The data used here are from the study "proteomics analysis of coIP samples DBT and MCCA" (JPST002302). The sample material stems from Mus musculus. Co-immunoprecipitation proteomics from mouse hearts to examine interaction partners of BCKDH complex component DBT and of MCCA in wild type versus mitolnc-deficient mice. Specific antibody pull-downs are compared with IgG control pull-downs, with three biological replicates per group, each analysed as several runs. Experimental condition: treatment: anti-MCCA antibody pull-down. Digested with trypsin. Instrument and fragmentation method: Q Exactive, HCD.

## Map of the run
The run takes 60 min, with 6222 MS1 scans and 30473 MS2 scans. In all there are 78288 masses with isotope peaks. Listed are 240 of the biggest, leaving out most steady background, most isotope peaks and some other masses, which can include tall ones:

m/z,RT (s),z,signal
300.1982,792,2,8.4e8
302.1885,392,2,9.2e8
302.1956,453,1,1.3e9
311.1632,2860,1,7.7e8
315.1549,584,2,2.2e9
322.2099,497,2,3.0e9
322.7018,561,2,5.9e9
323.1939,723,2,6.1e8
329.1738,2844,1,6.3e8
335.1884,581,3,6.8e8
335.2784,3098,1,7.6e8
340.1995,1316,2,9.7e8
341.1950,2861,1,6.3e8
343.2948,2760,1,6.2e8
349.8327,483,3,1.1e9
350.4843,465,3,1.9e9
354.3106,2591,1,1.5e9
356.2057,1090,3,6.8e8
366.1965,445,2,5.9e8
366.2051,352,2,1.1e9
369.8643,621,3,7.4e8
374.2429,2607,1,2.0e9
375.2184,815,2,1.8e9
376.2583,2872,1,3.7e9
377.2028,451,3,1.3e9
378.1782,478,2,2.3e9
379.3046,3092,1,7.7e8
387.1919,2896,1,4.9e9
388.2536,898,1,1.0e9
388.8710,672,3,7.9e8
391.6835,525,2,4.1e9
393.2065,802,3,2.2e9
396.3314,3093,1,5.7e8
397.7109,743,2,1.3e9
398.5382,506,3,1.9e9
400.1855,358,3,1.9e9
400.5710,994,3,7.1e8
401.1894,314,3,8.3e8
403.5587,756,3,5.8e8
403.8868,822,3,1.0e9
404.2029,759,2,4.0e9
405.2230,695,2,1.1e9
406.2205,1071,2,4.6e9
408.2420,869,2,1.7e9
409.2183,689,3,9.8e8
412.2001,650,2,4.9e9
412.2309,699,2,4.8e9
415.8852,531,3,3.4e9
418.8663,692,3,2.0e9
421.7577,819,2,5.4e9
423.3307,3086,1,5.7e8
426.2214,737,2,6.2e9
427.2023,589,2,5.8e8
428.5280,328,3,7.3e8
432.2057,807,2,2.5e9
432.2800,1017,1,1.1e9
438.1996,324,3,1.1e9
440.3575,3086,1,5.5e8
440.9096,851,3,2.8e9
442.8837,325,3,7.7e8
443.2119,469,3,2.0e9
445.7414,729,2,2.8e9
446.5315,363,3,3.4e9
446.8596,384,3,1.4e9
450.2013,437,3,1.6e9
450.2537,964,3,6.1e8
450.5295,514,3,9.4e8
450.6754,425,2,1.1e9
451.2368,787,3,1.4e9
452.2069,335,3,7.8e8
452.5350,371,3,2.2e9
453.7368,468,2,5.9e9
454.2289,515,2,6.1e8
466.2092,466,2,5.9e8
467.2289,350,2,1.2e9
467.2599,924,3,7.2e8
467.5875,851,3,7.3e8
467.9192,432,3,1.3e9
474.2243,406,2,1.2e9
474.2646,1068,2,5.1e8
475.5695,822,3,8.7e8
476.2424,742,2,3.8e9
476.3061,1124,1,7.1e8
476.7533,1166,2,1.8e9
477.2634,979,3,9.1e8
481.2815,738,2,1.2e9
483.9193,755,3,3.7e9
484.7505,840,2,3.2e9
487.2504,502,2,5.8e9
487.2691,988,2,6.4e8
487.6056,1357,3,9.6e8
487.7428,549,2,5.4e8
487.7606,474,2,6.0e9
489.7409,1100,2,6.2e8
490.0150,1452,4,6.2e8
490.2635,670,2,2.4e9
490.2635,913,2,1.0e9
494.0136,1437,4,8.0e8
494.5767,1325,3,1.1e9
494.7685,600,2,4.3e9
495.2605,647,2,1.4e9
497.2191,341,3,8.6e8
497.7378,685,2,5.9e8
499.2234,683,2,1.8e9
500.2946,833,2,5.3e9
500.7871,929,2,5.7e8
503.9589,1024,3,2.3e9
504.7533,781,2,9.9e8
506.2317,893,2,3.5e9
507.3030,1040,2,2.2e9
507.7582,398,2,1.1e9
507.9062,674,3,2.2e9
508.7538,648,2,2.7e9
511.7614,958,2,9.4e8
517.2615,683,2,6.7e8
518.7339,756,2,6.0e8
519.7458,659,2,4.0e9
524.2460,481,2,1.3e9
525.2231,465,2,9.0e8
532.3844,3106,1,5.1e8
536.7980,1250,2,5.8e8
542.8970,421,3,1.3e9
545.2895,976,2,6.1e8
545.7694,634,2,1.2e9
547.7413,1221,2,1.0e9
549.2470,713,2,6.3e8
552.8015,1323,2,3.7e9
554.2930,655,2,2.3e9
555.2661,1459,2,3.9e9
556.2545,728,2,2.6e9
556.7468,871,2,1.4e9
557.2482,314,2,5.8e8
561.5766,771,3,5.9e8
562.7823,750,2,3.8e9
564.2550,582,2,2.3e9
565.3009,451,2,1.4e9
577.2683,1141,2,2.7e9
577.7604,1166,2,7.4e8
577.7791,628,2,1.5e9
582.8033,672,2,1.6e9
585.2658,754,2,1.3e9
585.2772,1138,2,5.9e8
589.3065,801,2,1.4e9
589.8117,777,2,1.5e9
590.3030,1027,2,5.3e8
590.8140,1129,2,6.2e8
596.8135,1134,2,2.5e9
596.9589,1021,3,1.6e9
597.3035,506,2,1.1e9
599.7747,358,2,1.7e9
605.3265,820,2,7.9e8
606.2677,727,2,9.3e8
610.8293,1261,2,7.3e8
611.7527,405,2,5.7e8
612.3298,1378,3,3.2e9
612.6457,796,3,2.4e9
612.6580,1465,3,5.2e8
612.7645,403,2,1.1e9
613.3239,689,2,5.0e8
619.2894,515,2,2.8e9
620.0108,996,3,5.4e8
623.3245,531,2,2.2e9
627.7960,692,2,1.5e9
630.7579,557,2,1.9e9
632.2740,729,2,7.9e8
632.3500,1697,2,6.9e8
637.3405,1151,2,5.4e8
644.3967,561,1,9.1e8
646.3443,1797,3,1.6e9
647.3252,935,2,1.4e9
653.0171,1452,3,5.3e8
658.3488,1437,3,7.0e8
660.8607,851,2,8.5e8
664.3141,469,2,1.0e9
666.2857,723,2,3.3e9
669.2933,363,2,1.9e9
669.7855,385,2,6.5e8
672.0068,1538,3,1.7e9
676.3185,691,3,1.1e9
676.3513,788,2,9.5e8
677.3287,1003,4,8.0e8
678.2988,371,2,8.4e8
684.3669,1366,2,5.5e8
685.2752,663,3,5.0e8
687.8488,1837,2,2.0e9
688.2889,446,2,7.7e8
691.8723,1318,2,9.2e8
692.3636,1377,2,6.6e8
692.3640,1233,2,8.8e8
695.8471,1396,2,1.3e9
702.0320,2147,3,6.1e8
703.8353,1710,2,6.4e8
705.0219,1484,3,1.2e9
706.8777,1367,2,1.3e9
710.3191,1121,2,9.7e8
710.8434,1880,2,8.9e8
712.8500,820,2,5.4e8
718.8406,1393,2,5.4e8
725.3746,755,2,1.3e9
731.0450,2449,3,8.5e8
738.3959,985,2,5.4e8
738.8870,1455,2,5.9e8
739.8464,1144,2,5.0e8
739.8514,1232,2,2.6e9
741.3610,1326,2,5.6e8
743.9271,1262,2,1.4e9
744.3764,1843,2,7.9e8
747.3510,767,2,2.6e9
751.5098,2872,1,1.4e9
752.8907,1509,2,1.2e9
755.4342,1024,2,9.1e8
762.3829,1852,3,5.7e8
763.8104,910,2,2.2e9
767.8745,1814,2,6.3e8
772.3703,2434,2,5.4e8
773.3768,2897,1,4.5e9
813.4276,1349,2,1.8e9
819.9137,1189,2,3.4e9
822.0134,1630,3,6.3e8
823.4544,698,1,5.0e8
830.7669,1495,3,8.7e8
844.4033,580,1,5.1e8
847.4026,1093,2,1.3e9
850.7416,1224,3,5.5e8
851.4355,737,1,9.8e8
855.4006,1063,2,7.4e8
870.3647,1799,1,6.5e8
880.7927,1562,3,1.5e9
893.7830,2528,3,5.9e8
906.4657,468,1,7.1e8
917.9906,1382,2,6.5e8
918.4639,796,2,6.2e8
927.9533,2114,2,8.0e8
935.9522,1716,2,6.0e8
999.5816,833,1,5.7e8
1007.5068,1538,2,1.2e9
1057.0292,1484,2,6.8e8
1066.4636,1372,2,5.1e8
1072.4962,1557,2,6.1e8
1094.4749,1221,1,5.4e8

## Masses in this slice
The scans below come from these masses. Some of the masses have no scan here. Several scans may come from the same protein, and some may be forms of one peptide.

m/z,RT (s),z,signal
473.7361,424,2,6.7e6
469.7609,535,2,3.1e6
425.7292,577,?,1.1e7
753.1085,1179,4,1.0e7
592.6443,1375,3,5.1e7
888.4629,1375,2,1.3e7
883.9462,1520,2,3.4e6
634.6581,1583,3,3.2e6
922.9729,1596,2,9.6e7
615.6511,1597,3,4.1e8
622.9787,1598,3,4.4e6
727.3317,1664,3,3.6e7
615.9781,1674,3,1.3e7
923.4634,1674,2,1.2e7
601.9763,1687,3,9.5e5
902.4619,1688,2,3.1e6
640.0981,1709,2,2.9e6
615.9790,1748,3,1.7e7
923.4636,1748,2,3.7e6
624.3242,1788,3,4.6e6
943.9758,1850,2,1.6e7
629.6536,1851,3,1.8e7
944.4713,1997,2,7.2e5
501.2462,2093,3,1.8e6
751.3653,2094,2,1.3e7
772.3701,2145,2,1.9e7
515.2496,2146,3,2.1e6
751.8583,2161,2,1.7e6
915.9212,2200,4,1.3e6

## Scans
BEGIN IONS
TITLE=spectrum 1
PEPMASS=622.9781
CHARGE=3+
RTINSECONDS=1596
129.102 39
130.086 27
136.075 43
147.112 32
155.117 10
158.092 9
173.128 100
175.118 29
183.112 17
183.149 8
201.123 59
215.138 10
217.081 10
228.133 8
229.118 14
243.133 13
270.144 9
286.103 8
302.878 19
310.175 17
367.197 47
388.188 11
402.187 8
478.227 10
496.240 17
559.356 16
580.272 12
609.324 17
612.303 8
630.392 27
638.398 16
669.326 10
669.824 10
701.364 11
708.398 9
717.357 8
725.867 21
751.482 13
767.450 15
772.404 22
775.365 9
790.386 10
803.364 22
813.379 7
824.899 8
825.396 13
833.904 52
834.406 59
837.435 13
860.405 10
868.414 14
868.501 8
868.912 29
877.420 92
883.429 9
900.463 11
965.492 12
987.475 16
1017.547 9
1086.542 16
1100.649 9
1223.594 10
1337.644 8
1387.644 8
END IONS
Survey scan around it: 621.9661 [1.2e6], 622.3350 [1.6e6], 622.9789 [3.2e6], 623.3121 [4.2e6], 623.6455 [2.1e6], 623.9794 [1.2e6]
First choice: unknown

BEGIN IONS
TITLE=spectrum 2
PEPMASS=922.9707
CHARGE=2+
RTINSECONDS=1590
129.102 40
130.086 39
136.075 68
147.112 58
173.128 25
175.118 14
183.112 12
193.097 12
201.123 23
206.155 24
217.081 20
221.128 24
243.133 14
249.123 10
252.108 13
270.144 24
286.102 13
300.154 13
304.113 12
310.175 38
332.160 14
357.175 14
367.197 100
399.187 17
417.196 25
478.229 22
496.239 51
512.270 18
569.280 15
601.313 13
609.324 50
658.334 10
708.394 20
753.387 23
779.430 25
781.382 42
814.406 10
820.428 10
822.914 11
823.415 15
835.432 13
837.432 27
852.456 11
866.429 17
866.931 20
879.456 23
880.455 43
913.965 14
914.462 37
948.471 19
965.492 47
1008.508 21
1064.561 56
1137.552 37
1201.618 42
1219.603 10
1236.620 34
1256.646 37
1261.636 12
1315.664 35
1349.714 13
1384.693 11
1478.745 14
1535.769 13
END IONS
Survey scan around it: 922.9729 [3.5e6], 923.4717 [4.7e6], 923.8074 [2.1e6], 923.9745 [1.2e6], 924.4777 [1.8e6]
First choice: LSSELNHVQEVLEGYK (almost certain)
Peak labels:
* 147.112 = y1
* 310.175 = y2
* 367.197 = y3
* 496.239 = y4
* 609.324 = y5
* 708.394 = y6
* 837.432 = y7
* 965.492 = y8
* 1064.561 = y9
* 1201.618 = y10
* 601.313 = y10²⁺
* 1315.664 = y11
* 658.334 = y11²⁺
* 822.914 = y14²⁺
* 866.429 = y15²⁺
* 201.123 = b2
* 417.196 = b4
* 781.382 = b7
* 880.455 = b8
* 1008.508 = b9
* 1137.552 = b10
* 569.280 = b10²⁺
* 1236.620 = b11
* 1349.714 = b12
* 1478.745 = b13
* 1535.769 = b14
* 129.102 = y1-H2O
* 130.086 = y1-NH3
* 478.229 = y4-H2O
* 948.471 = y8-NH3
* 814.406 = y14-NH3²⁺
* 183.112 = b2-H2O
* 270.144 = b3-H2O
* 399.187 = b4-H2O
* 512.270 = b5-H2O
* 1219.603 = b11-NH3
* 173.128 = a2
* 753.387 = a7
* 852.456 = a8
* 913.965 = precursor-H2O²⁺
* 914.462 = precursor-NH3²⁺
* 217.081 = internal-SE
* 243.133 = internal-EL
* 252.108 = internal-NH
* 286.102 = internal-SSE-H2O
* 300.154 = internal-LEG
* 304.113 = internal-SSE
* 357.175 = internal-ELN
* 136.075 = imm. Y
* 823.415 = y14²⁺ iso1
* 866.931 = y15²⁺ iso1

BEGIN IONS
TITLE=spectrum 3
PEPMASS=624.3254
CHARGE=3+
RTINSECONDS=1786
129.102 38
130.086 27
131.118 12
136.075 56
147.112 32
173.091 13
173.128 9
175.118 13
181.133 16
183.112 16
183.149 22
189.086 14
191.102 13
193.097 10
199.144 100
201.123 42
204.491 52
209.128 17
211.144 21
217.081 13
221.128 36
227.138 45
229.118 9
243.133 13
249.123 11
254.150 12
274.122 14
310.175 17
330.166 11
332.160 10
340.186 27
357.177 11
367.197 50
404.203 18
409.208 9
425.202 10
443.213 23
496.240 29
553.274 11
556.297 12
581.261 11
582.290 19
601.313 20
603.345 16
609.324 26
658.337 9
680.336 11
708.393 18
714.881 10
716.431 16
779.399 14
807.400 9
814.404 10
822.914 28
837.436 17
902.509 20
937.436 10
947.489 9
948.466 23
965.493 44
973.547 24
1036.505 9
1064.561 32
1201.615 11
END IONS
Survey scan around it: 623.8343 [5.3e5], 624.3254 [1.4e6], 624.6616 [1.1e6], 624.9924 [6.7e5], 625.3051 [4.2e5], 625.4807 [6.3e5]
Compared with scan 2, the neutral mass is about 26.03 Da heavier. Recurring here: scan 2's y6, y7, y8, y9, y10, y10²⁺, y11²⁺ and y14²⁺. Shifted by that mass, divided by the ion's charge: scan 2's b4 to 443.213, b7 to 807.400, b10²⁺ to 582.290.
First choice: [Delta:H(2)C(2)]-LSSELNHVQEVLEGYK (highly likely)
Peak labels:
* 147.112 = y1
* 310.175 = y2
* 367.197 = y3
* 496.240 = y4
* 609.324 = y5
* 708.393 = y6
* 837.436 = y7
* 965.493 = y8
* 1064.561 = y9
* 1201.615 = y10
* 601.313 = y10²⁺
* 658.337 = y11²⁺
* 714.881 = y12²⁺
* 779.399 = y13²⁺
* 822.914 = y14²⁺
* 227.138 = b2
* 443.213 = b4
* 556.297 = b5
* 807.400 = b7
* 404.203 = b7²⁺
* 582.290 = b10²⁺
* 129.102 = y1-H2O
* 130.086 = y1-NH3
* 947.489 = y8-H2O
* 948.466 = y8-NH3
* 814.404 = y14-NH3²⁺
* 209.128 = b2-H2O
* 425.202 = b4-H2O
* 199.144 = a2
* 189.086 = internal-SE-CO
* 201.123 = internal-EV-CO
* 217.081 = internal-SE
* 229.118 = internal-EV
* 243.133 = internal-EL
* 330.166 = internal-SEL
* 357.177 = internal-ELN
* 136.075 = imm. Y

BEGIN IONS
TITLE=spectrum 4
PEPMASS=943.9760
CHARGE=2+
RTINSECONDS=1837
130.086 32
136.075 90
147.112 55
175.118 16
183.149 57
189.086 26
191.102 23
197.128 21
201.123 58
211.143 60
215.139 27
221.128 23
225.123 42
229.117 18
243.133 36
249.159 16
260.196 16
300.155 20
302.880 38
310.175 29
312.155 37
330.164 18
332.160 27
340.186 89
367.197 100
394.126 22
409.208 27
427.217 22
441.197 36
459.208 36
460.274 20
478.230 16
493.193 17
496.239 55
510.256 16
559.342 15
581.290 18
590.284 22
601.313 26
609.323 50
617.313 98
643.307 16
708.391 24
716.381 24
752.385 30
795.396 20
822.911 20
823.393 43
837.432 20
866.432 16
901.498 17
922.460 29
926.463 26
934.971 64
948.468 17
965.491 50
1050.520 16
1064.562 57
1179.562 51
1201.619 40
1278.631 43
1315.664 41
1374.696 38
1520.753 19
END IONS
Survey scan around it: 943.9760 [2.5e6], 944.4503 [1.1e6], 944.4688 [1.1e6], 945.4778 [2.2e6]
Against scan 2, this peptide measures about 42.01 Da heavier. Shared peaks include that scan's y7, y8, y9, y10, y10²⁺, y11, y14²⁺ and y15²⁺. Shifted by that mass: that scan's b2 to 243.133, b4 to 459.208, b7 to 823.393, b8 to 922.460, b9 to 1050.520.
First choice: [Acetyl]-LSSELNHVQEVLEGYK (highly likely)
Peak labels:
* 147.112 = y1
* 310.175 = y2
* 367.197 = y3
* 496.239 = y4
* 609.323 = y5
* 708.391 = y6
* 837.432 = y7
* 965.491 = y8
* 1064.562 = y9
* 1201.619 = y10
* 601.313 = y10²⁺
* 1315.664 = y11
* 822.911 = y14²⁺
* 866.432 = y15²⁺
* 243.133 = b2
* 330.164 = b3
* 459.208 = b4
* 823.393 = b7
* 922.460 = b8
* 1050.520 = b9
* 1179.562 = b10
* 590.284 = b10²⁺
* 1278.631 = b11
* 1520.753 = b13
* 130.086 = y1-NH3
* 478.230 = y4-H2O
* 948.468 = y8-NH3
* 225.123 = b2-H2O
* 312.155 = b3-H2O
* 441.197 = b4-H2O
* 1374.696 = b12-NH3
* 215.139 = a2
* 795.396 = a7
* 934.971 = precursor-H2O²⁺
* 201.123 = internal-EV-CO
* 229.117 = internal-EV
* 300.155 = internal-LEG
* 136.075 = imm. Y

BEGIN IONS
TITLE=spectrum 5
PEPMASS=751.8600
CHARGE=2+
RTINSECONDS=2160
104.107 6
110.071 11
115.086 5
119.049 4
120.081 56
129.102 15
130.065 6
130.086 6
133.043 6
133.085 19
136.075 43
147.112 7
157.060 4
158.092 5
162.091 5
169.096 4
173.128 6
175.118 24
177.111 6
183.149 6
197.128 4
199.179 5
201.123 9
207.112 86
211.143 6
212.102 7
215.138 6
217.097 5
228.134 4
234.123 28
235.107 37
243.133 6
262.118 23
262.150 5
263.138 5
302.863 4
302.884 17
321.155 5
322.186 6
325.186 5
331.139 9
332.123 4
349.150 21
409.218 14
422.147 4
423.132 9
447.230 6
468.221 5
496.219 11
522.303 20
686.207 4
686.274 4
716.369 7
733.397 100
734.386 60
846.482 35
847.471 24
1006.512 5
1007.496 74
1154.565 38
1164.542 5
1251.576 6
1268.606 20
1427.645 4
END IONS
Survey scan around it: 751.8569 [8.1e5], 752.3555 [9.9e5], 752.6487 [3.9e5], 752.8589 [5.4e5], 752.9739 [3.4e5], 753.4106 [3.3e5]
First choice: SFNFC[Carbamidomethyl]LPN[Deamidated]LSFR (highly likely)
Peak labels:
* 175.118 = y1
* 322.186 = y2
* 409.218 = y3
* 522.303 = y4
* 734.386 = y6
* 847.471 = y7
* 1007.496 = y8
* 1154.565 = y9
* 1268.606 = y10
* 235.107 = b2
* 349.150 = b3
* 496.219 = b4
* 158.092 = y1-NH3
* 716.369 = y6-H2O
* 1251.576 = y10-NH3
* 217.097 = b2-H2O
* 331.139 = b3-H2O
* 332.123 = b3-NH3
* 207.112 = a2
* 321.155 = a3
* 468.221 = a4
* 173.128 = internal-LS-CO
* 183.149 = internal-LP-CO
* 201.123 = internal-LS
* 211.143 = internal-LP
* 234.123 = internal-FN-CO
* 262.118 = internal-FN
* 422.147 = internal-NFC[Carbamidomethyl]
* 120.081 = imm. F
* 133.043 = imm. C(cam)

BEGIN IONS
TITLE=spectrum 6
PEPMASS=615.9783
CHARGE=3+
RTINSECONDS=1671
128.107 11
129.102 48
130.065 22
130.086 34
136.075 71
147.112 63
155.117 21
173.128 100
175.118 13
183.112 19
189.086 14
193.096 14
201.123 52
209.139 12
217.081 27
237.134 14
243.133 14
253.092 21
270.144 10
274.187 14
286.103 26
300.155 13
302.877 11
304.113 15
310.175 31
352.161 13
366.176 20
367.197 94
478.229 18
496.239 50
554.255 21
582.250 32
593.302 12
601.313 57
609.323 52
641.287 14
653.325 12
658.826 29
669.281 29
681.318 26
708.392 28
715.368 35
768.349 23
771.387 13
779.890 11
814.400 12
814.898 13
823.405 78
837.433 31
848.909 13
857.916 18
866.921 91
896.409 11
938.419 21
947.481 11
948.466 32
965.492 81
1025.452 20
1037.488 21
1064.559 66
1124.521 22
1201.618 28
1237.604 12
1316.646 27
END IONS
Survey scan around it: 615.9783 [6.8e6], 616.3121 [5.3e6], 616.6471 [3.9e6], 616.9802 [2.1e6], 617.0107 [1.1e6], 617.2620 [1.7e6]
Against scan 2, the neutral mass is about 0.99 Da heavier. The peaks in common include scan 2's y4, y5, y6, y7, y8, y9, y10 and y10²⁺. Shifted by that mass, divided by the ion's charge: that scan's b11 to 1237.604, y11 to 1316.646, y11²⁺ to 658.826, y14²⁺ to 823.405, y15²⁺ to 866.921.
First choice: LSSELN[Deamidated]HVQEVLEGYK (almost certain)
Peak labels:
* 147.112 = y1
* 310.175 = y2
* 367.197 = y3
* 496.239 = y4
* 609.323 = y5
* 708.392 = y6
* 837.433 = y7
* 965.492 = y8
* 1064.559 = y9
* 1201.618 = y10
* 601.313 = y10²⁺
* 1316.646 = y11
* 658.826 = y11²⁺
* 715.368 = y12²⁺
* 779.890 = y13²⁺
* 823.405 = y14²⁺
* 866.921 = y15²⁺
* 201.123 = b2
* 1237.604 = b11
* 129.102 = y1-H2O
* 130.086 = y1-NH3
* 478.229 = y4-H2O
* 947.481 = y8-H2O
* 948.466 = y8-NH3
* 814.400 = y14-H2O²⁺
* 814.898 = y14-NH3²⁺
* 857.916 = y15-H2O²⁺
* 183.112 = b2-H2O
* 270.144 = b3-H2O
* 173.128 = a2
* 189.086 = internal-SE-CO
* 209.139 = internal-HV-CO
* 217.081 = internal-SE
* 237.134 = internal-HV
* 243.133 = internal-EL
* 253.092 = internal-N[Deamidated]H
* 286.103 = internal-SSE-H2O
* 300.155 = internal-LEG
* 304.113 = internal-SSE
* 352.161 = internal-N[Deamidated]HV
* 366.176 = internal-LN[Deamidated]H
* 136.075 = imm. Y

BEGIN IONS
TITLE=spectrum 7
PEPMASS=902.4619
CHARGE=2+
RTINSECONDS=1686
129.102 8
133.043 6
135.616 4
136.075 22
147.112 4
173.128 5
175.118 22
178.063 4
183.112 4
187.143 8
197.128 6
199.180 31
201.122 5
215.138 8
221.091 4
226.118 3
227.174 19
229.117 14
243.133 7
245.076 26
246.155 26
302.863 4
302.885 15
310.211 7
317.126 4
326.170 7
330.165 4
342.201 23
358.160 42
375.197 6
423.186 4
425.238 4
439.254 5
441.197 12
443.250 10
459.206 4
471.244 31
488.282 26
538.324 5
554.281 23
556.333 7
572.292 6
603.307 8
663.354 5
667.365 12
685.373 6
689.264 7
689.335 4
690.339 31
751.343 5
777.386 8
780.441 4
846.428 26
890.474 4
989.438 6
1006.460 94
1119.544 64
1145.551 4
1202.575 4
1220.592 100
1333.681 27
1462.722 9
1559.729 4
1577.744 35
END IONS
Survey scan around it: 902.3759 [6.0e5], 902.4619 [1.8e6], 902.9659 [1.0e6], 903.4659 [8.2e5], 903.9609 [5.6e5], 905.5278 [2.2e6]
First choice: ILDELTLC[Carbamidomethyl]K[Formyl]SDLEAR (highly likely)
Peak labels:
* 175.118 = y1
* 246.155 = y2
* 375.197 = y3
* 488.282 = y4
* 603.307 = y5
* 690.339 = y6
* 846.428 = y7
* 1006.460 = y8
* 1119.544 = y9
* 1220.592 = y10
* 1333.681 = y11
* 1462.722 = y12
* 1577.744 = y13
* 227.174 = b2
* 342.201 = b3
* 471.244 = b4
* 685.373 = b6
* 989.438 = y8-NH3
* 1202.575 = y10-H2O
* 1559.729 = y13-H2O
* 667.365 = b6-H2O
* 780.441 = b7-H2O
* 199.180 = a2
* 443.250 = a4
* 187.143 = internal-LT-CO
* 197.128 = internal-LT-H2O
* 201.122 = internal-LD-CO
* 215.138 = internal-LT
* 229.117 = internal-LD
* 243.133 = internal-EL
* 245.076 = internal-DE
* 317.126 = internal-C[Carbamidomethyl]K[Formyl]
* 358.160 = internal-LDE
* 459.206 = internal-DELT
* 133.043 = imm. C(cam)

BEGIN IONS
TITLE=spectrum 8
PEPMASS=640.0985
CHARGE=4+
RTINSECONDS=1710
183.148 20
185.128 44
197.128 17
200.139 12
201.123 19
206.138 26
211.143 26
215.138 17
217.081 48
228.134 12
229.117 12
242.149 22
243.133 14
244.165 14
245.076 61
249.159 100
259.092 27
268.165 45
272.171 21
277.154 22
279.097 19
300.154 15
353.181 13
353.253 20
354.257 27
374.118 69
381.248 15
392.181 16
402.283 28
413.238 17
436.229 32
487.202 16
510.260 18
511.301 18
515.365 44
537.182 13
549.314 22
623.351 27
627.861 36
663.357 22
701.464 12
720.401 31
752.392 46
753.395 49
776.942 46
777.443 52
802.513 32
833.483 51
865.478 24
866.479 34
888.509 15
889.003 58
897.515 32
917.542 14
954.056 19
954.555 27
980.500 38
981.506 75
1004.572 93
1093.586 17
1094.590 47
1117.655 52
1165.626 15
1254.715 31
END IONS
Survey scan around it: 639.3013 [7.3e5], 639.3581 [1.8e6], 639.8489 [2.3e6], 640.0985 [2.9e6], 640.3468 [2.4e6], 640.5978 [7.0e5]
First choice: LEDLASLVYLNESSVLHTLRQR isolated at M+1 (about even)
Protein: Unconventional myosin-XVIIIa (Myo18a, Q9JMH9), if the peptide is right
Peak labels:
* 663.357 = y11²⁺
* 720.401 = y12²⁺
* 776.942 = y13²⁺
* 243.133 = b2
* 215.138 = a2
* 777.443 = y13²⁺ iso1

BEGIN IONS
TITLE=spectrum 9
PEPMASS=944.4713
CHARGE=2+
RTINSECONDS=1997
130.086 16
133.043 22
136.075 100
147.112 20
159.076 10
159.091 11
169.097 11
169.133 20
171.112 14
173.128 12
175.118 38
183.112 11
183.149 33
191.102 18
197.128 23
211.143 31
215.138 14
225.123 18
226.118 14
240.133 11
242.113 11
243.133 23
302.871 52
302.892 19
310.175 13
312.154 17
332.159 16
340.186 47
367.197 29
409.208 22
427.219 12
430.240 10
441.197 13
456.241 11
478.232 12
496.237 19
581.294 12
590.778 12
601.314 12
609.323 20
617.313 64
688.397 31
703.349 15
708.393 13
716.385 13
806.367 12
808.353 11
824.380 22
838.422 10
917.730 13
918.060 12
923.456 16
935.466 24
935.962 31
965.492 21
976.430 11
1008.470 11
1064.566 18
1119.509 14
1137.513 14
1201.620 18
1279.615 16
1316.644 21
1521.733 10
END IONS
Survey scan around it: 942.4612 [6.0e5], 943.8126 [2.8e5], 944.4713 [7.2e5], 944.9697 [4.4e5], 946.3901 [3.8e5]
Against scan 2, this peptide measures about 43.00 Da heavier. Recurring here: that scan's y3, y4, y5, y6, y8, y9, y10 and y10²⁺. Moved by the same mass, divided by the ion's charge: that scan's b7 to 824.380, b8 to 923.456, b10²⁺ to 590.778, b11 to 1279.615, b13 to 1521.733.
First choice: [Carbamyl]-LSSELNHVQEVLEGYK (highly likely)
Peak labels:
* 147.112 = y1
* 310.175 = y2
* 367.197 = y3
* 496.237 = y4
* 609.323 = y5
* 708.393 = y6
* 965.492 = y8
* 1064.566 = y9
* 1201.620 = y10
* 601.314 = y10²⁺
* 824.380 = b7
* 923.456 = b8
* 590.778 = b10²⁺
* 1279.615 = b11
* 1521.733 = b13
* 130.086 = y1-NH3
* 478.232 = y4-H2O
* 226.118 = b2-H2O
* 806.367 = b7-H2O
* 935.466 = precursor-H2O²⁺
* 935.962 = precursor-NH3²⁺
* 456.241 = internal-VQEV
* 136.075 = imm. Y

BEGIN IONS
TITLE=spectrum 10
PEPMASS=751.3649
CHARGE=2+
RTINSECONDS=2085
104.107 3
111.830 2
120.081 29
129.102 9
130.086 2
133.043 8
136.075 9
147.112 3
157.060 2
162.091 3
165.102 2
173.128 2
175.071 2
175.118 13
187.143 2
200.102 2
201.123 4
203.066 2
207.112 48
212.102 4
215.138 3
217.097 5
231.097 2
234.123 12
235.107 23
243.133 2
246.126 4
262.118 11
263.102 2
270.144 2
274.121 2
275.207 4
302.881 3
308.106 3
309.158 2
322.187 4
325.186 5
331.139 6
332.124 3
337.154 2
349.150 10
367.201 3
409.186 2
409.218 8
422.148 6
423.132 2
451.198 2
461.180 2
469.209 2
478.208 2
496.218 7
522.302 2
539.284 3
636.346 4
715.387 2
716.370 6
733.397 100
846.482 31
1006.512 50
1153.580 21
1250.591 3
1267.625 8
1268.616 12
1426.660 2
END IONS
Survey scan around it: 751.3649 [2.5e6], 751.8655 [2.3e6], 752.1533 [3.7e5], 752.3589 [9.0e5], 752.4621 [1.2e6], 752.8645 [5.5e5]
Relative to scan 5, the neutral mass is about 0.99 Da lighter. Recurring here: scan 5's b2, b3, b4, y1, y2, y3 and y4. Shifted by that mass: that scan's y6 to 733.397, y7 to 846.482, y8 to 1006.512, y9 to 1153.580, y10 to 1267.625.
First choice: SFNFC[Carbamidomethyl]LPNLSFR (almost certain)
Peak labels:
* 175.118 = y1
* 322.187 = y2
* 409.218 = y3
* 522.302 = y4
* 636.346 = y5
* 733.397 = y6
* 367.201 = y6²⁺
* 846.482 = y7
* 1006.512 = y8
* 1153.580 = y9
* 1267.625 = y10
* 235.107 = b2
* 349.150 = b3
* 496.218 = b4
* 715.387 = y6-H2O
* 716.370 = y6-NH3
* 1250.591 = y10-NH3
* 217.097 = b2-H2O
* 331.139 = b3-H2O
* 332.124 = b3-NH3
* 478.208 = b4-H2O
* 207.112 = a2
* 173.128 = internal-LS-CO
* 201.123 = internal-LS
* 212.102 = internal-PN
* 234.123 = internal-FN-CO
* 246.126 = internal-C[Carbamidomethyl]L-CO
* 262.118 = internal-FN
* 274.121 = internal-C[Carbamidomethyl]L
* 308.106 = internal-FC[Carbamidomethyl]
* 325.186 = internal-LPN
* 409.186 = internal-FNF
* 422.148 = internal-NFC[Carbamidomethyl]
* 120.081 = imm. F
* 133.043 = imm. C(cam)

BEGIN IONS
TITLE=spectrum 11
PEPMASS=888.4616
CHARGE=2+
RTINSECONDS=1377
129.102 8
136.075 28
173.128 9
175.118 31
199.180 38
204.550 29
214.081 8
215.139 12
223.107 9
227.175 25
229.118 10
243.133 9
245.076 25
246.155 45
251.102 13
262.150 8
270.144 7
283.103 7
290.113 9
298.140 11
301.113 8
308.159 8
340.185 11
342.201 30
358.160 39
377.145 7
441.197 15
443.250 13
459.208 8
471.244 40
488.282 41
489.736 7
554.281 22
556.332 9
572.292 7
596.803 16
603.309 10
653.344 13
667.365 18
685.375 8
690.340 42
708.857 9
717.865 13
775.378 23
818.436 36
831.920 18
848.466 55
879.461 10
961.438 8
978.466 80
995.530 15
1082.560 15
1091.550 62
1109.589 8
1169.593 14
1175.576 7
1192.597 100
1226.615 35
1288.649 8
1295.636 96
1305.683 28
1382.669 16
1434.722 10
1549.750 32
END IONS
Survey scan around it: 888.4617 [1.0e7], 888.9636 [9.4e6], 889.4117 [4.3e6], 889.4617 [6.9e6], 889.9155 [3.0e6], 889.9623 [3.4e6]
Relative to scan 7, this peptide measures about 28.00 Da lighter. Shared peaks include that scan's b3, b4, b6, y1, y2, y4, y5 and y6. Shifted by that mass: scan 7's y7 to 818.436, y8 to 978.466, y9 to 1091.550, y10 to 1192.597, y11 to 1305.683.
First choice: ILDELTLC[Carbamidomethyl]KSDLEAR (almost certain)
Peak labels:
* 175.118 = y1
* 246.155 = y2
* 488.282 = y4
* 603.309 = y5
* 690.340 = y6
* 818.436 = y7
* 978.466 = y8
* 489.736 = y8²⁺
* 1091.550 = y9
* 1192.597 = y10
* 596.803 = y10²⁺
* 1305.683 = y11
* 653.344 = y11²⁺
* 1434.722 = y12
* 717.865 = y12²⁺
* 1549.750 = y13
* 775.378 = y13²⁺
* 831.920 = y14²⁺
* 227.175 = b2
* 342.201 = b3
* 471.244 = b4
* 685.375 = b6
* 1288.649 = b11
* 961.438 = y8-NH3
* 1175.576 = y10-NH3
* 708.857 = y12-H2O²⁺
* 667.365 = b6-H2O
* 199.180 = a2
* 443.250 = a4
* 879.461 = precursor-H2O²⁺
* 215.139 = internal-LT
* 229.118 = internal-LD
* 243.133 = internal-EL
* 245.076 = internal-DE
* 358.160 = internal-LDE
* 459.208 = internal-DELT

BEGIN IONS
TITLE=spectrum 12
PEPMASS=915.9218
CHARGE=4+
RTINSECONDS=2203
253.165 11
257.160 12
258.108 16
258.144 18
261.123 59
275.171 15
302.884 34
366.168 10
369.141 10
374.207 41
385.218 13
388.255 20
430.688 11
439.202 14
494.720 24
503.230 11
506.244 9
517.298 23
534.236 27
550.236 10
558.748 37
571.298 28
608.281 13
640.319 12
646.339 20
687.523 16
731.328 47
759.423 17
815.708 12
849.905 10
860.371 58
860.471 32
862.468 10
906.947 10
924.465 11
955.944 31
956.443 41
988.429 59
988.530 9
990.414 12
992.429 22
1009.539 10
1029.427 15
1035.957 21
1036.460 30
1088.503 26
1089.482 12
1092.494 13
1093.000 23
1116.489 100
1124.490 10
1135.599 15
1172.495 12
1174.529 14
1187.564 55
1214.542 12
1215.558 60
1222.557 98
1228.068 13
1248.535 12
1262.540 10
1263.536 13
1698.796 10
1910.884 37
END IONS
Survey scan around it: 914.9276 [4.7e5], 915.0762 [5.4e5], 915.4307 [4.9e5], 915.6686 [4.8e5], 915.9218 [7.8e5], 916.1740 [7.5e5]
First choice: EQAQSC[Carbamidomethyl]RQQVAPM[Oxidation]DDETGKELVLALYDYQ[Deamidated]EK isolated at M+1 (less likely); EQAQSC[Carbamidomethyl]RQQVAPM[Oxidation]DDETGKELVLALYDYQEK isolated at M+2 (less likely)
The extra dalton could be deamidation or an isotope peak.
Protein: Spectrin alpha chain, non-erythrocytic 1 (Sptan1, P16546), if the peptide is right
Peak labels (top candidate):
* 1187.564 = y20²⁺
* 258.108 = b2
* 860.371 = b7
* 430.688 = b7²⁺
* 988.429 = b8
* 494.720 = b8²⁺
* 1116.489 = b9
* 558.748 = b9²⁺
* 1215.558 = b10
* 608.281 = b10²⁺
* 258.144 = y2-H2O
* 550.236 = b9-NH3²⁺

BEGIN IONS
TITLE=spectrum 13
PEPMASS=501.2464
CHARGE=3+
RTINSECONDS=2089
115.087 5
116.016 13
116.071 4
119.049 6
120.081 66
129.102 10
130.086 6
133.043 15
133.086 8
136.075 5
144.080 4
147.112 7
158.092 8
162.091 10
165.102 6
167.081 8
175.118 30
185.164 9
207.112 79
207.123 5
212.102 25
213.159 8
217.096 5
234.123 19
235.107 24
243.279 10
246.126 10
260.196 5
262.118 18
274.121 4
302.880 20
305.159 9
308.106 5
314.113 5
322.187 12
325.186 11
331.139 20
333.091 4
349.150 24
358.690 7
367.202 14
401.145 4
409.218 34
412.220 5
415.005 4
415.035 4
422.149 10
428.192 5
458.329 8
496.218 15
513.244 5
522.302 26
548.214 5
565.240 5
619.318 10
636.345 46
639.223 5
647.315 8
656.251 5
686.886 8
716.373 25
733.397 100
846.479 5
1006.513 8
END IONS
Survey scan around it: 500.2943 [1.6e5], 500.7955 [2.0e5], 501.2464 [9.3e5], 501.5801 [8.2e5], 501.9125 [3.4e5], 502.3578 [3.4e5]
Same neutral mass as scan 10, in a different charge state and at about the same time. The peaks in common include that scan's y2, y3, y4, y5, y6, y6²⁺, y7 and y8.
First choice: SFNFC[Carbamidomethyl]LPNLSFR (almost certain)
Peak labels:
* 175.118 = y1
* 322.187 = y2
* 409.218 = y3
* 522.302 = y4
* 636.345 = y5
* 733.397 = y6
* 367.202 = y6²⁺
* 846.479 = y7
* 1006.513 = y8
* 235.107 = b2
* 349.150 = b3
* 496.218 = b4
* 656.251 = b5
* 158.092 = y1-NH3
* 305.159 = y2-NH3
* 619.318 = y5-NH3
* 716.373 = y6-NH3
* 358.690 = y6-NH3²⁺
* 217.096 = b2-H2O
* 331.139 = b3-H2O
* 639.223 = b5-NH3
* 207.112 = a2
* 212.102 = internal-PN
* 234.123 = internal-FN-CO
* 246.126 = internal-C[Carbamidomethyl]L-CO
* 262.118 = internal-FN
* 274.121 = internal-C[Carbamidomethyl]L
* 308.106 = internal-FC[Carbamidomethyl]
* 325.186 = internal-LPN
* 412.220 = internal-PNLS
* 422.149 = internal-NFC[Carbamidomethyl]
* 120.081 = imm. F
* 133.043 = imm. C(cam)

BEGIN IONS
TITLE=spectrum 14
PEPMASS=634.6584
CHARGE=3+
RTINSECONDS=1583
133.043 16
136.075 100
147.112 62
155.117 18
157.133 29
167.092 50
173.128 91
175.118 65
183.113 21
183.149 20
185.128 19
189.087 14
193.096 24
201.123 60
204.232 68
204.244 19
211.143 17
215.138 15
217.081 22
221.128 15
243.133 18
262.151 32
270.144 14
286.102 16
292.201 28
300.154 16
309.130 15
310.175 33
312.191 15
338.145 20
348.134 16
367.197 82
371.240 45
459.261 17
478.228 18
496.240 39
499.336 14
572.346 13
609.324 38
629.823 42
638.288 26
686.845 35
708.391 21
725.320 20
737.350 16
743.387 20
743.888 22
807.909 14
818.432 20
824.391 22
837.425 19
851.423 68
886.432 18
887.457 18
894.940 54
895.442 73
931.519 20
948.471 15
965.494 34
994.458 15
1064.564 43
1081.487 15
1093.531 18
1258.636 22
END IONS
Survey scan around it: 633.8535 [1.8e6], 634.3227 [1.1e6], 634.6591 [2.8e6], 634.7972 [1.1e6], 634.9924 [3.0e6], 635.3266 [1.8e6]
Compared with scan 2, the neutral mass is about 57.03 Da heavier. Recurring here: that scan's y1, y2, y3, y4, y5, y6, y8 and y9. Shifted by that mass, divided by the ion's charge: that scan's y10 to 1258.636, y10²⁺ to 629.823, y11²⁺ to 686.845, y14²⁺ to 851.423, y15²⁺ to 894.940.
First choice: LSSELNH[Carbamidomethyl]VQEVLEGYK (highly likely)
Peak labels:
* 147.112 = y1
* 310.175 = y2
* 367.197 = y3
* 496.240 = y4
* 609.324 = y5
* 708.391 = y6
* 965.494 = y8
* 1064.564 = y9
* 1258.636 = y10
* 629.823 = y10²⁺
* 686.845 = y11²⁺
* 743.387 = y12²⁺
* 807.909 = y13²⁺
* 851.423 = y14²⁺
* 894.940 = y15²⁺
* 201.123 = b2
* 478.228 = y4-H2O
* 948.471 = y8-NH3
* 886.432 = y15-NH3²⁺
* 183.113 = b2-H2O
* 270.144 = b3-H2O
* 173.128 = a2
* 189.087 = internal-SE-CO
* 215.138 = internal-EL-CO
* 217.081 = internal-SE
* 243.133 = internal-EL
* 300.154 = internal-LEG
* 309.130 = internal-NH[Carbamidomethyl]
* 136.075 = imm. Y
* 743.888 = y12²⁺ iso1
* 895.442 = y15²⁺ iso1

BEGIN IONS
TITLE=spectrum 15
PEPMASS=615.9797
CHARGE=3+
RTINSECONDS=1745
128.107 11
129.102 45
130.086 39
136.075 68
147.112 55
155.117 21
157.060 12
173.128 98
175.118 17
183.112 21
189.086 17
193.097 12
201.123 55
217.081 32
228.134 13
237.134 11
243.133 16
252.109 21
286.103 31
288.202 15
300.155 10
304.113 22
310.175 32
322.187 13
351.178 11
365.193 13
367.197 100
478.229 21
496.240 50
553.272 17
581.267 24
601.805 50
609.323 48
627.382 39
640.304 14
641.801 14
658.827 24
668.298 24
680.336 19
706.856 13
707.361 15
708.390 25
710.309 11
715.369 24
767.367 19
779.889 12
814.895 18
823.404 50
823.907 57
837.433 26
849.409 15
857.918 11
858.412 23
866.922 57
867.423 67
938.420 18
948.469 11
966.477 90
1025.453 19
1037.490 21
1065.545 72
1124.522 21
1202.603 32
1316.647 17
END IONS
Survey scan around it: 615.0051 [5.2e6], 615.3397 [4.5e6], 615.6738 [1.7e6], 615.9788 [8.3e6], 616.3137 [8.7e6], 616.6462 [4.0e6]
Same precursor as scan 6. A modification may sit on another residue here, which would move the fragments between the two sites. Recurring here: scan 6's y6, y7, y11, y11²⁺, y12²⁺, y13²⁺, y14²⁺ and y15²⁺.
First choice: LSSELNHVQ[Deamidated]EVLEGYK (almost certain)
Peak labels:
* 147.112 = y1
* 310.175 = y2
* 367.197 = y3
* 496.240 = y4
* 609.323 = y5
* 708.390 = y6
* 837.433 = y7
* 966.477 = y8
* 1065.545 = y9
* 1202.603 = y10
* 601.805 = y10²⁺
* 1316.647 = y11
* 658.827 = y11²⁺
* 715.369 = y12²⁺
* 779.889 = y13²⁺
* 823.404 = y14²⁺
* 866.922 = y15²⁺
* 201.123 = b2
* 129.102 = y1-H2O
* 130.086 = y1-NH3
* 478.229 = y4-H2O
* 948.469 = y8-H2O
* 706.856 = y12-NH3²⁺
* 814.895 = y14-NH3²⁺
* 857.918 = y15-H2O²⁺
* 858.412 = y15-NH3²⁺
* 183.112 = b2-H2O
* 173.128 = a2
* 189.086 = internal-SE-CO
* 217.081 = internal-SE
* 228.134 = internal-LN
* 237.134 = internal-HV
* 243.133 = internal-EL
* 252.109 = internal-NH
* 286.103 = internal-SSE-H2O
* 300.155 = internal-LEG
* 304.113 = internal-SSE
* 351.178 = internal-NHV
* 365.193 = internal-LNH
* 136.075 = imm. Y
* 707.361 = y12-NH3²⁺ iso1
* 823.907 = y14²⁺ iso1
* 867.423 = y15²⁺ iso1

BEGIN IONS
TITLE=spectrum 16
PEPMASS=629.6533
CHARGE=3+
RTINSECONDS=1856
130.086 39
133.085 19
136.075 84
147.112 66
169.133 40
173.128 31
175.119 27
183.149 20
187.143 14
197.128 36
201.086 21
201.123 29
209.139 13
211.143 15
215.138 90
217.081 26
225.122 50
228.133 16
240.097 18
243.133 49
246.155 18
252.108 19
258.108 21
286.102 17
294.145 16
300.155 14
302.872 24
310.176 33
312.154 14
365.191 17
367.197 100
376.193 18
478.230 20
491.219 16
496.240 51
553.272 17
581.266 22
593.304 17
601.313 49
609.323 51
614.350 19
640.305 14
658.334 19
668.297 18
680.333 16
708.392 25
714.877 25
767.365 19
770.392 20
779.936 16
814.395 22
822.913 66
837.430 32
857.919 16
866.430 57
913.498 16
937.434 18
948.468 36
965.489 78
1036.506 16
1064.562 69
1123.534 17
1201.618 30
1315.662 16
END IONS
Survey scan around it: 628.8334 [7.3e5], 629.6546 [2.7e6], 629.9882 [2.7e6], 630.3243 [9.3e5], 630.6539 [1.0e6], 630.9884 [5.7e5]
The same neutral mass as scan 4, at another charge and at about the same time. Recurring here: scan 4's y7, y8, y9, y10, y10²⁺, y11, y14²⁺ and y15²⁺.
First choice: [Acetyl]-LSSELNHVQEVLEGYK (highly likely)
Peak labels:
* 147.112 = y1
* 310.176 = y2
* 367.197 = y3
* 496.240 = y4
* 609.323 = y5
* 708.392 = y6
* 837.430 = y7
* 965.489 = y8
* 1064.562 = y9
* 1201.618 = y10
* 601.313 = y10²⁺
* 1315.662 = y11
* 658.334 = y11²⁺
* 714.877 = y12²⁺
* 822.913 = y14²⁺
* 866.430 = y15²⁺
* 243.133 = b2
* 130.086 = y1-NH3
* 478.230 = y4-H2O
* 948.468 = y8-NH3
* 770.392 = y13-H2O²⁺
* 814.395 = y14-NH3²⁺
* 857.919 = y15-NH3²⁺
* 225.122 = b2-H2O
* 312.154 = b3-H2O
* 215.138 = a2
* 217.081 = internal-SE
* 228.133 = internal-LN
* 240.097 = internal-QE-H2O
* 252.108 = internal-NH
* 258.108 = internal-QE
* 300.155 = internal-LEG
* 365.191 = internal-LNH
* 136.075 = imm. Y

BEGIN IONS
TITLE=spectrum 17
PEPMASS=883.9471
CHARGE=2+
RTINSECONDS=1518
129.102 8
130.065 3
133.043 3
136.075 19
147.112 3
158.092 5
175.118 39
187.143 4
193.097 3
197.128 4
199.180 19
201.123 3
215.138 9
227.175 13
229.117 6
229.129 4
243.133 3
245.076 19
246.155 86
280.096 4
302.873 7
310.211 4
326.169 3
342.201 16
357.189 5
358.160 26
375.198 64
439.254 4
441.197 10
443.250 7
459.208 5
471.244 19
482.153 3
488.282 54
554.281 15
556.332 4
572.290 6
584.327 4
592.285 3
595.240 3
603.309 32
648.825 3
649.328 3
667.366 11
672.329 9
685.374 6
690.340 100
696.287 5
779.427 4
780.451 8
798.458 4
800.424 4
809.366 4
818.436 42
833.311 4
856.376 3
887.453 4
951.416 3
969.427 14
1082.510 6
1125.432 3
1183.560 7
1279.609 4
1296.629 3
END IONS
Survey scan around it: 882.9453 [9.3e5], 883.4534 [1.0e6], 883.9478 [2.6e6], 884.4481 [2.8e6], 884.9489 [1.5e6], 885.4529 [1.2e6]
Relative to scan 11, the neutral mass is about 9.03 Da lighter. Recurring here: scan 11's b4, b6, y1, y2, y4, y5, y6 and y7. Shifted by that mass, divided by the ion's charge: that scan's b11 to 1279.609, y8 to 969.427, y9 to 1082.510, y10 to 1183.560, y10²⁺ to 592.285.
First choice: ILDELTLC[Trioxidation]KSDLEAR (highly likely)
Peak labels:
* 175.118 = y1
* 246.155 = y2
* 375.198 = y3
* 488.282 = y4
* 603.309 = y5
* 690.340 = y6
* 818.436 = y7
* 969.427 = y8
* 1082.510 = y9
* 1183.560 = y10
* 592.285 = y10²⁺
* 648.825 = y11²⁺
* 227.175 = b2
* 342.201 = b3
* 471.244 = b4
* 584.327 = b5
* 685.374 = b6
* 798.458 = b7
* 1279.609 = b11
* 158.092 = y1-NH3
* 229.129 = y2-NH3
* 357.189 = y3-H2O
* 672.329 = y6-H2O
* 800.424 = y7-H2O
* 951.416 = y8-H2O
* 667.366 = b6-H2O
* 780.451 = b7-H2O
* 199.180 = a2
* 443.250 = a4
* 556.332 = a5
* 187.143 = internal-LT-CO
* 197.128 = internal-LT-H2O
* 201.123 = internal-LD-CO
* 215.138 = internal-LT
* 229.117 = internal-LD
* 243.133 = internal-EL
* 245.076 = internal-DE
* 280.096 = internal-C[Trioxidation]K
* 358.160 = internal-LDE
* 459.208 = internal-DELT
* 482.153 = internal-C[Trioxidation]KSD
* 649.328 = y11²⁺ iso1

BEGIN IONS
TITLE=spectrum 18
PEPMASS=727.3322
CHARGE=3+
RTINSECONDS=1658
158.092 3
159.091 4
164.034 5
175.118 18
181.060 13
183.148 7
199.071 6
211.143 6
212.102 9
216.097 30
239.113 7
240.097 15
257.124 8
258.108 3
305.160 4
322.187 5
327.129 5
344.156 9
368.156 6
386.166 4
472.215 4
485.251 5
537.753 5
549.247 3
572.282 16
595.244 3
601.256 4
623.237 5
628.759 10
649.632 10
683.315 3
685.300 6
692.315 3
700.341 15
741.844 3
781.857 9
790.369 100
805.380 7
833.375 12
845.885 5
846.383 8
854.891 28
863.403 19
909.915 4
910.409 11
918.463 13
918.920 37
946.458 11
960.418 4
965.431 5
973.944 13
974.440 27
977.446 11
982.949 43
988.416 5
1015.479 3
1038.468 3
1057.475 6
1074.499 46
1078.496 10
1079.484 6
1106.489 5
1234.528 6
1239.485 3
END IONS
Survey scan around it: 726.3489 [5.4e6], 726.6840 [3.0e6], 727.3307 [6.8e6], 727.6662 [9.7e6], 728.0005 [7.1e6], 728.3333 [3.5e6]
First choice: unidentified

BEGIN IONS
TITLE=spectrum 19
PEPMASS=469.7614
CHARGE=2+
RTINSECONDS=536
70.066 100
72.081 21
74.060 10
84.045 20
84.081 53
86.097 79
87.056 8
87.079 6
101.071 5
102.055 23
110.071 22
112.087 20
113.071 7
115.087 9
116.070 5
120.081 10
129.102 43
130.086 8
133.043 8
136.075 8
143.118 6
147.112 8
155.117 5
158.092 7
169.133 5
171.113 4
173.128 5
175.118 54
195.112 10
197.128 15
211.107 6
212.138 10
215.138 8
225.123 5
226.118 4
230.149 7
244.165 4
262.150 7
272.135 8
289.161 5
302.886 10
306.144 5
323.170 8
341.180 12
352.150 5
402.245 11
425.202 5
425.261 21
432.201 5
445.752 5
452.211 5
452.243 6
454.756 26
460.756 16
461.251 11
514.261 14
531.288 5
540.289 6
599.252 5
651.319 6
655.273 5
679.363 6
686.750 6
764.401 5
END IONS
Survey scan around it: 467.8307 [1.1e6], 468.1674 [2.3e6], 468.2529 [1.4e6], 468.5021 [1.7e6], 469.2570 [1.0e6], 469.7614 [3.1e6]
First choice: [Acetyl]-SDLRHLR (more likely than not)
Protein: Ras-related protein Rab-11B (Rab11b, P46638) (or a close relative), if the peptide is right
Peak labels:
* 175.118 = y1
* 425.261 = y3
* 514.261 = b4
* 651.319 = b5
* 764.401 = b6
* 158.092 = y1-NH3
* 102.055 = a1
* 460.756 = precursor-H2O²⁺
* 461.251 = precursor-NH3²⁺
* 86.097 = imm. L/I
* 110.071 = imm. H
* 112.087 = imm. R-NH3

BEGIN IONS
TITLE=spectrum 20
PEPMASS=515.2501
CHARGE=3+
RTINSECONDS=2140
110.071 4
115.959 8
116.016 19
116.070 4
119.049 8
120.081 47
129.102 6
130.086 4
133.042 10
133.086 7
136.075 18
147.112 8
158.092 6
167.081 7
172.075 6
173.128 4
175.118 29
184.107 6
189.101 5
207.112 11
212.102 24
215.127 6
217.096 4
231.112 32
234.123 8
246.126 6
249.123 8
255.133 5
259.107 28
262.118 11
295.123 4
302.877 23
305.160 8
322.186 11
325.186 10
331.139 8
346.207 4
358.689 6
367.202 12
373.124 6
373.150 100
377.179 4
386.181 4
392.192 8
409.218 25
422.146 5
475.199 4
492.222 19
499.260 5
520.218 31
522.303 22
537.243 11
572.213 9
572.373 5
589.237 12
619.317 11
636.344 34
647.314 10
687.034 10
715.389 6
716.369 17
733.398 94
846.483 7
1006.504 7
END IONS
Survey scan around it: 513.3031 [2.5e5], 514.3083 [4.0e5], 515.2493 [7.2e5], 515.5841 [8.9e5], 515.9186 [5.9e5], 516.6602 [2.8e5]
Against scan 13, this peptide measures about 42.01 Da heavier. Recurring here: that scan's y2, y3, y4, y5, y6, y6²⁺, y7 and y8.
First choice: [Acetyl]-SFNFC[Carbamidomethyl]LPNLSFR (almost certain)
Peak labels:
* 175.118 = y1
* 322.186 = y2
* 409.218 = y3
* 522.303 = y4
* 636.344 = y5
* 733.398 = y6
* 367.202 = y6²⁺
* 846.483 = y7
* 1006.504 = y8
* 158.092 = y1-NH3
* 305.160 = y2-NH3
* 392.192 = y3-NH3
* 619.317 = y5-NH3
* 715.389 = y6-H2O
* 716.369 = y6-NH3
* 358.689 = y6-NH3²⁺
* 259.107 = b2-H2O
* 373.150 = b3-H2O
* 520.218 = b4-H2O
* 249.123 = a2
* 184.107 = internal-PN-CO
* 212.102 = internal-PN
* 234.123 = internal-FN-CO
* 262.118 = internal-FN
* 325.186 = internal-LPN
* 422.146 = internal-NFC[Carbamidomethyl]
* 120.081 = imm. F
* 133.042 = imm. C(cam)

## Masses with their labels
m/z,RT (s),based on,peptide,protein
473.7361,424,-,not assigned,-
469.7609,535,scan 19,[Acetyl]-SDLRHLR (uncertain),"Rab11b (or a close relative), if the peptide is right"
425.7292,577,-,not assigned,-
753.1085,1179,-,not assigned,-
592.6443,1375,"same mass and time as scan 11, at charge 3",ILDELTLC[Carbamidomethyl]KSDLEAR,-
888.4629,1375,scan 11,ILDELTLC[Carbamidomethyl]KSDLEAR,-
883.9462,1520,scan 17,ILDELTLC[Trioxidation]KSDLEAR,-
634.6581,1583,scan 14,LSSELNH[Carbamidomethyl]VQEVLEGYK,-
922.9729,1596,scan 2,LSSELNHVQEVLEGYK,-
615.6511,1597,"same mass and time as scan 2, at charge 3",LSSELNHVQEVLEGYK,-
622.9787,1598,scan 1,not assigned,-
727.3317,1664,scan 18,not assigned,-
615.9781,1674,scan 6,LSSELN[Deamidated]HVQEVLEGYK,-
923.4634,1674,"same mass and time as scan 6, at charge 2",LSSELN[Deamidated]HVQEVLEGYK,-
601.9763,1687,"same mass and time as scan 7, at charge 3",ILDELTLC[Carbamidomethyl]K[Formyl]SDLEAR,-
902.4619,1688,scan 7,ILDELTLC[Carbamidomethyl]K[Formyl]SDLEAR,-
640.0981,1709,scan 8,LEDLASLVYLNESSVLHTLRQR isolated at M+1 (uncertain),"Myo18a, if the peptide is right"
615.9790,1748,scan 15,LSSELNHVQ[Deamidated]EVLEGYK,-
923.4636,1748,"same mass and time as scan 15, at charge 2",LSSELNHVQ[Deamidated]EVLEGYK,-
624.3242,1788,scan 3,[Delta:H(2)C(2)]-LSSELNHVQEVLEGYK,-
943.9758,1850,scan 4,[Acetyl]-LSSELNHVQEVLEGYK,-
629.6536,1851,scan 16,[Acetyl]-LSSELNHVQEVLEGYK,-
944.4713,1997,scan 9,[Carbamyl]-LSSELNHVQEVLEGYK,-
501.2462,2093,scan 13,SFNFC[Carbamidomethyl]LPNLSFR,-
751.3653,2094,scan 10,SFNFC[Carbamidomethyl]LPNLSFR,-
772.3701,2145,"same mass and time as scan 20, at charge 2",[Acetyl]-SFNFC[Carbamidomethyl]LPNLSFR,-
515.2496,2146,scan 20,[Acetyl]-SFNFC[Carbamidomethyl]LPNLSFR,-
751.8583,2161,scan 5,SFNFC[Carbamidomethyl]LPN[Deamidated]LSFR,-
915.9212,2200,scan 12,EQAQSC[Carbamidomethyl]RQQVAPM[Oxidation]DDETGKELVLALYDYQ[Deamidated]EK isolated at M+1 (only a guess),"Sptan1, if the peptide is right"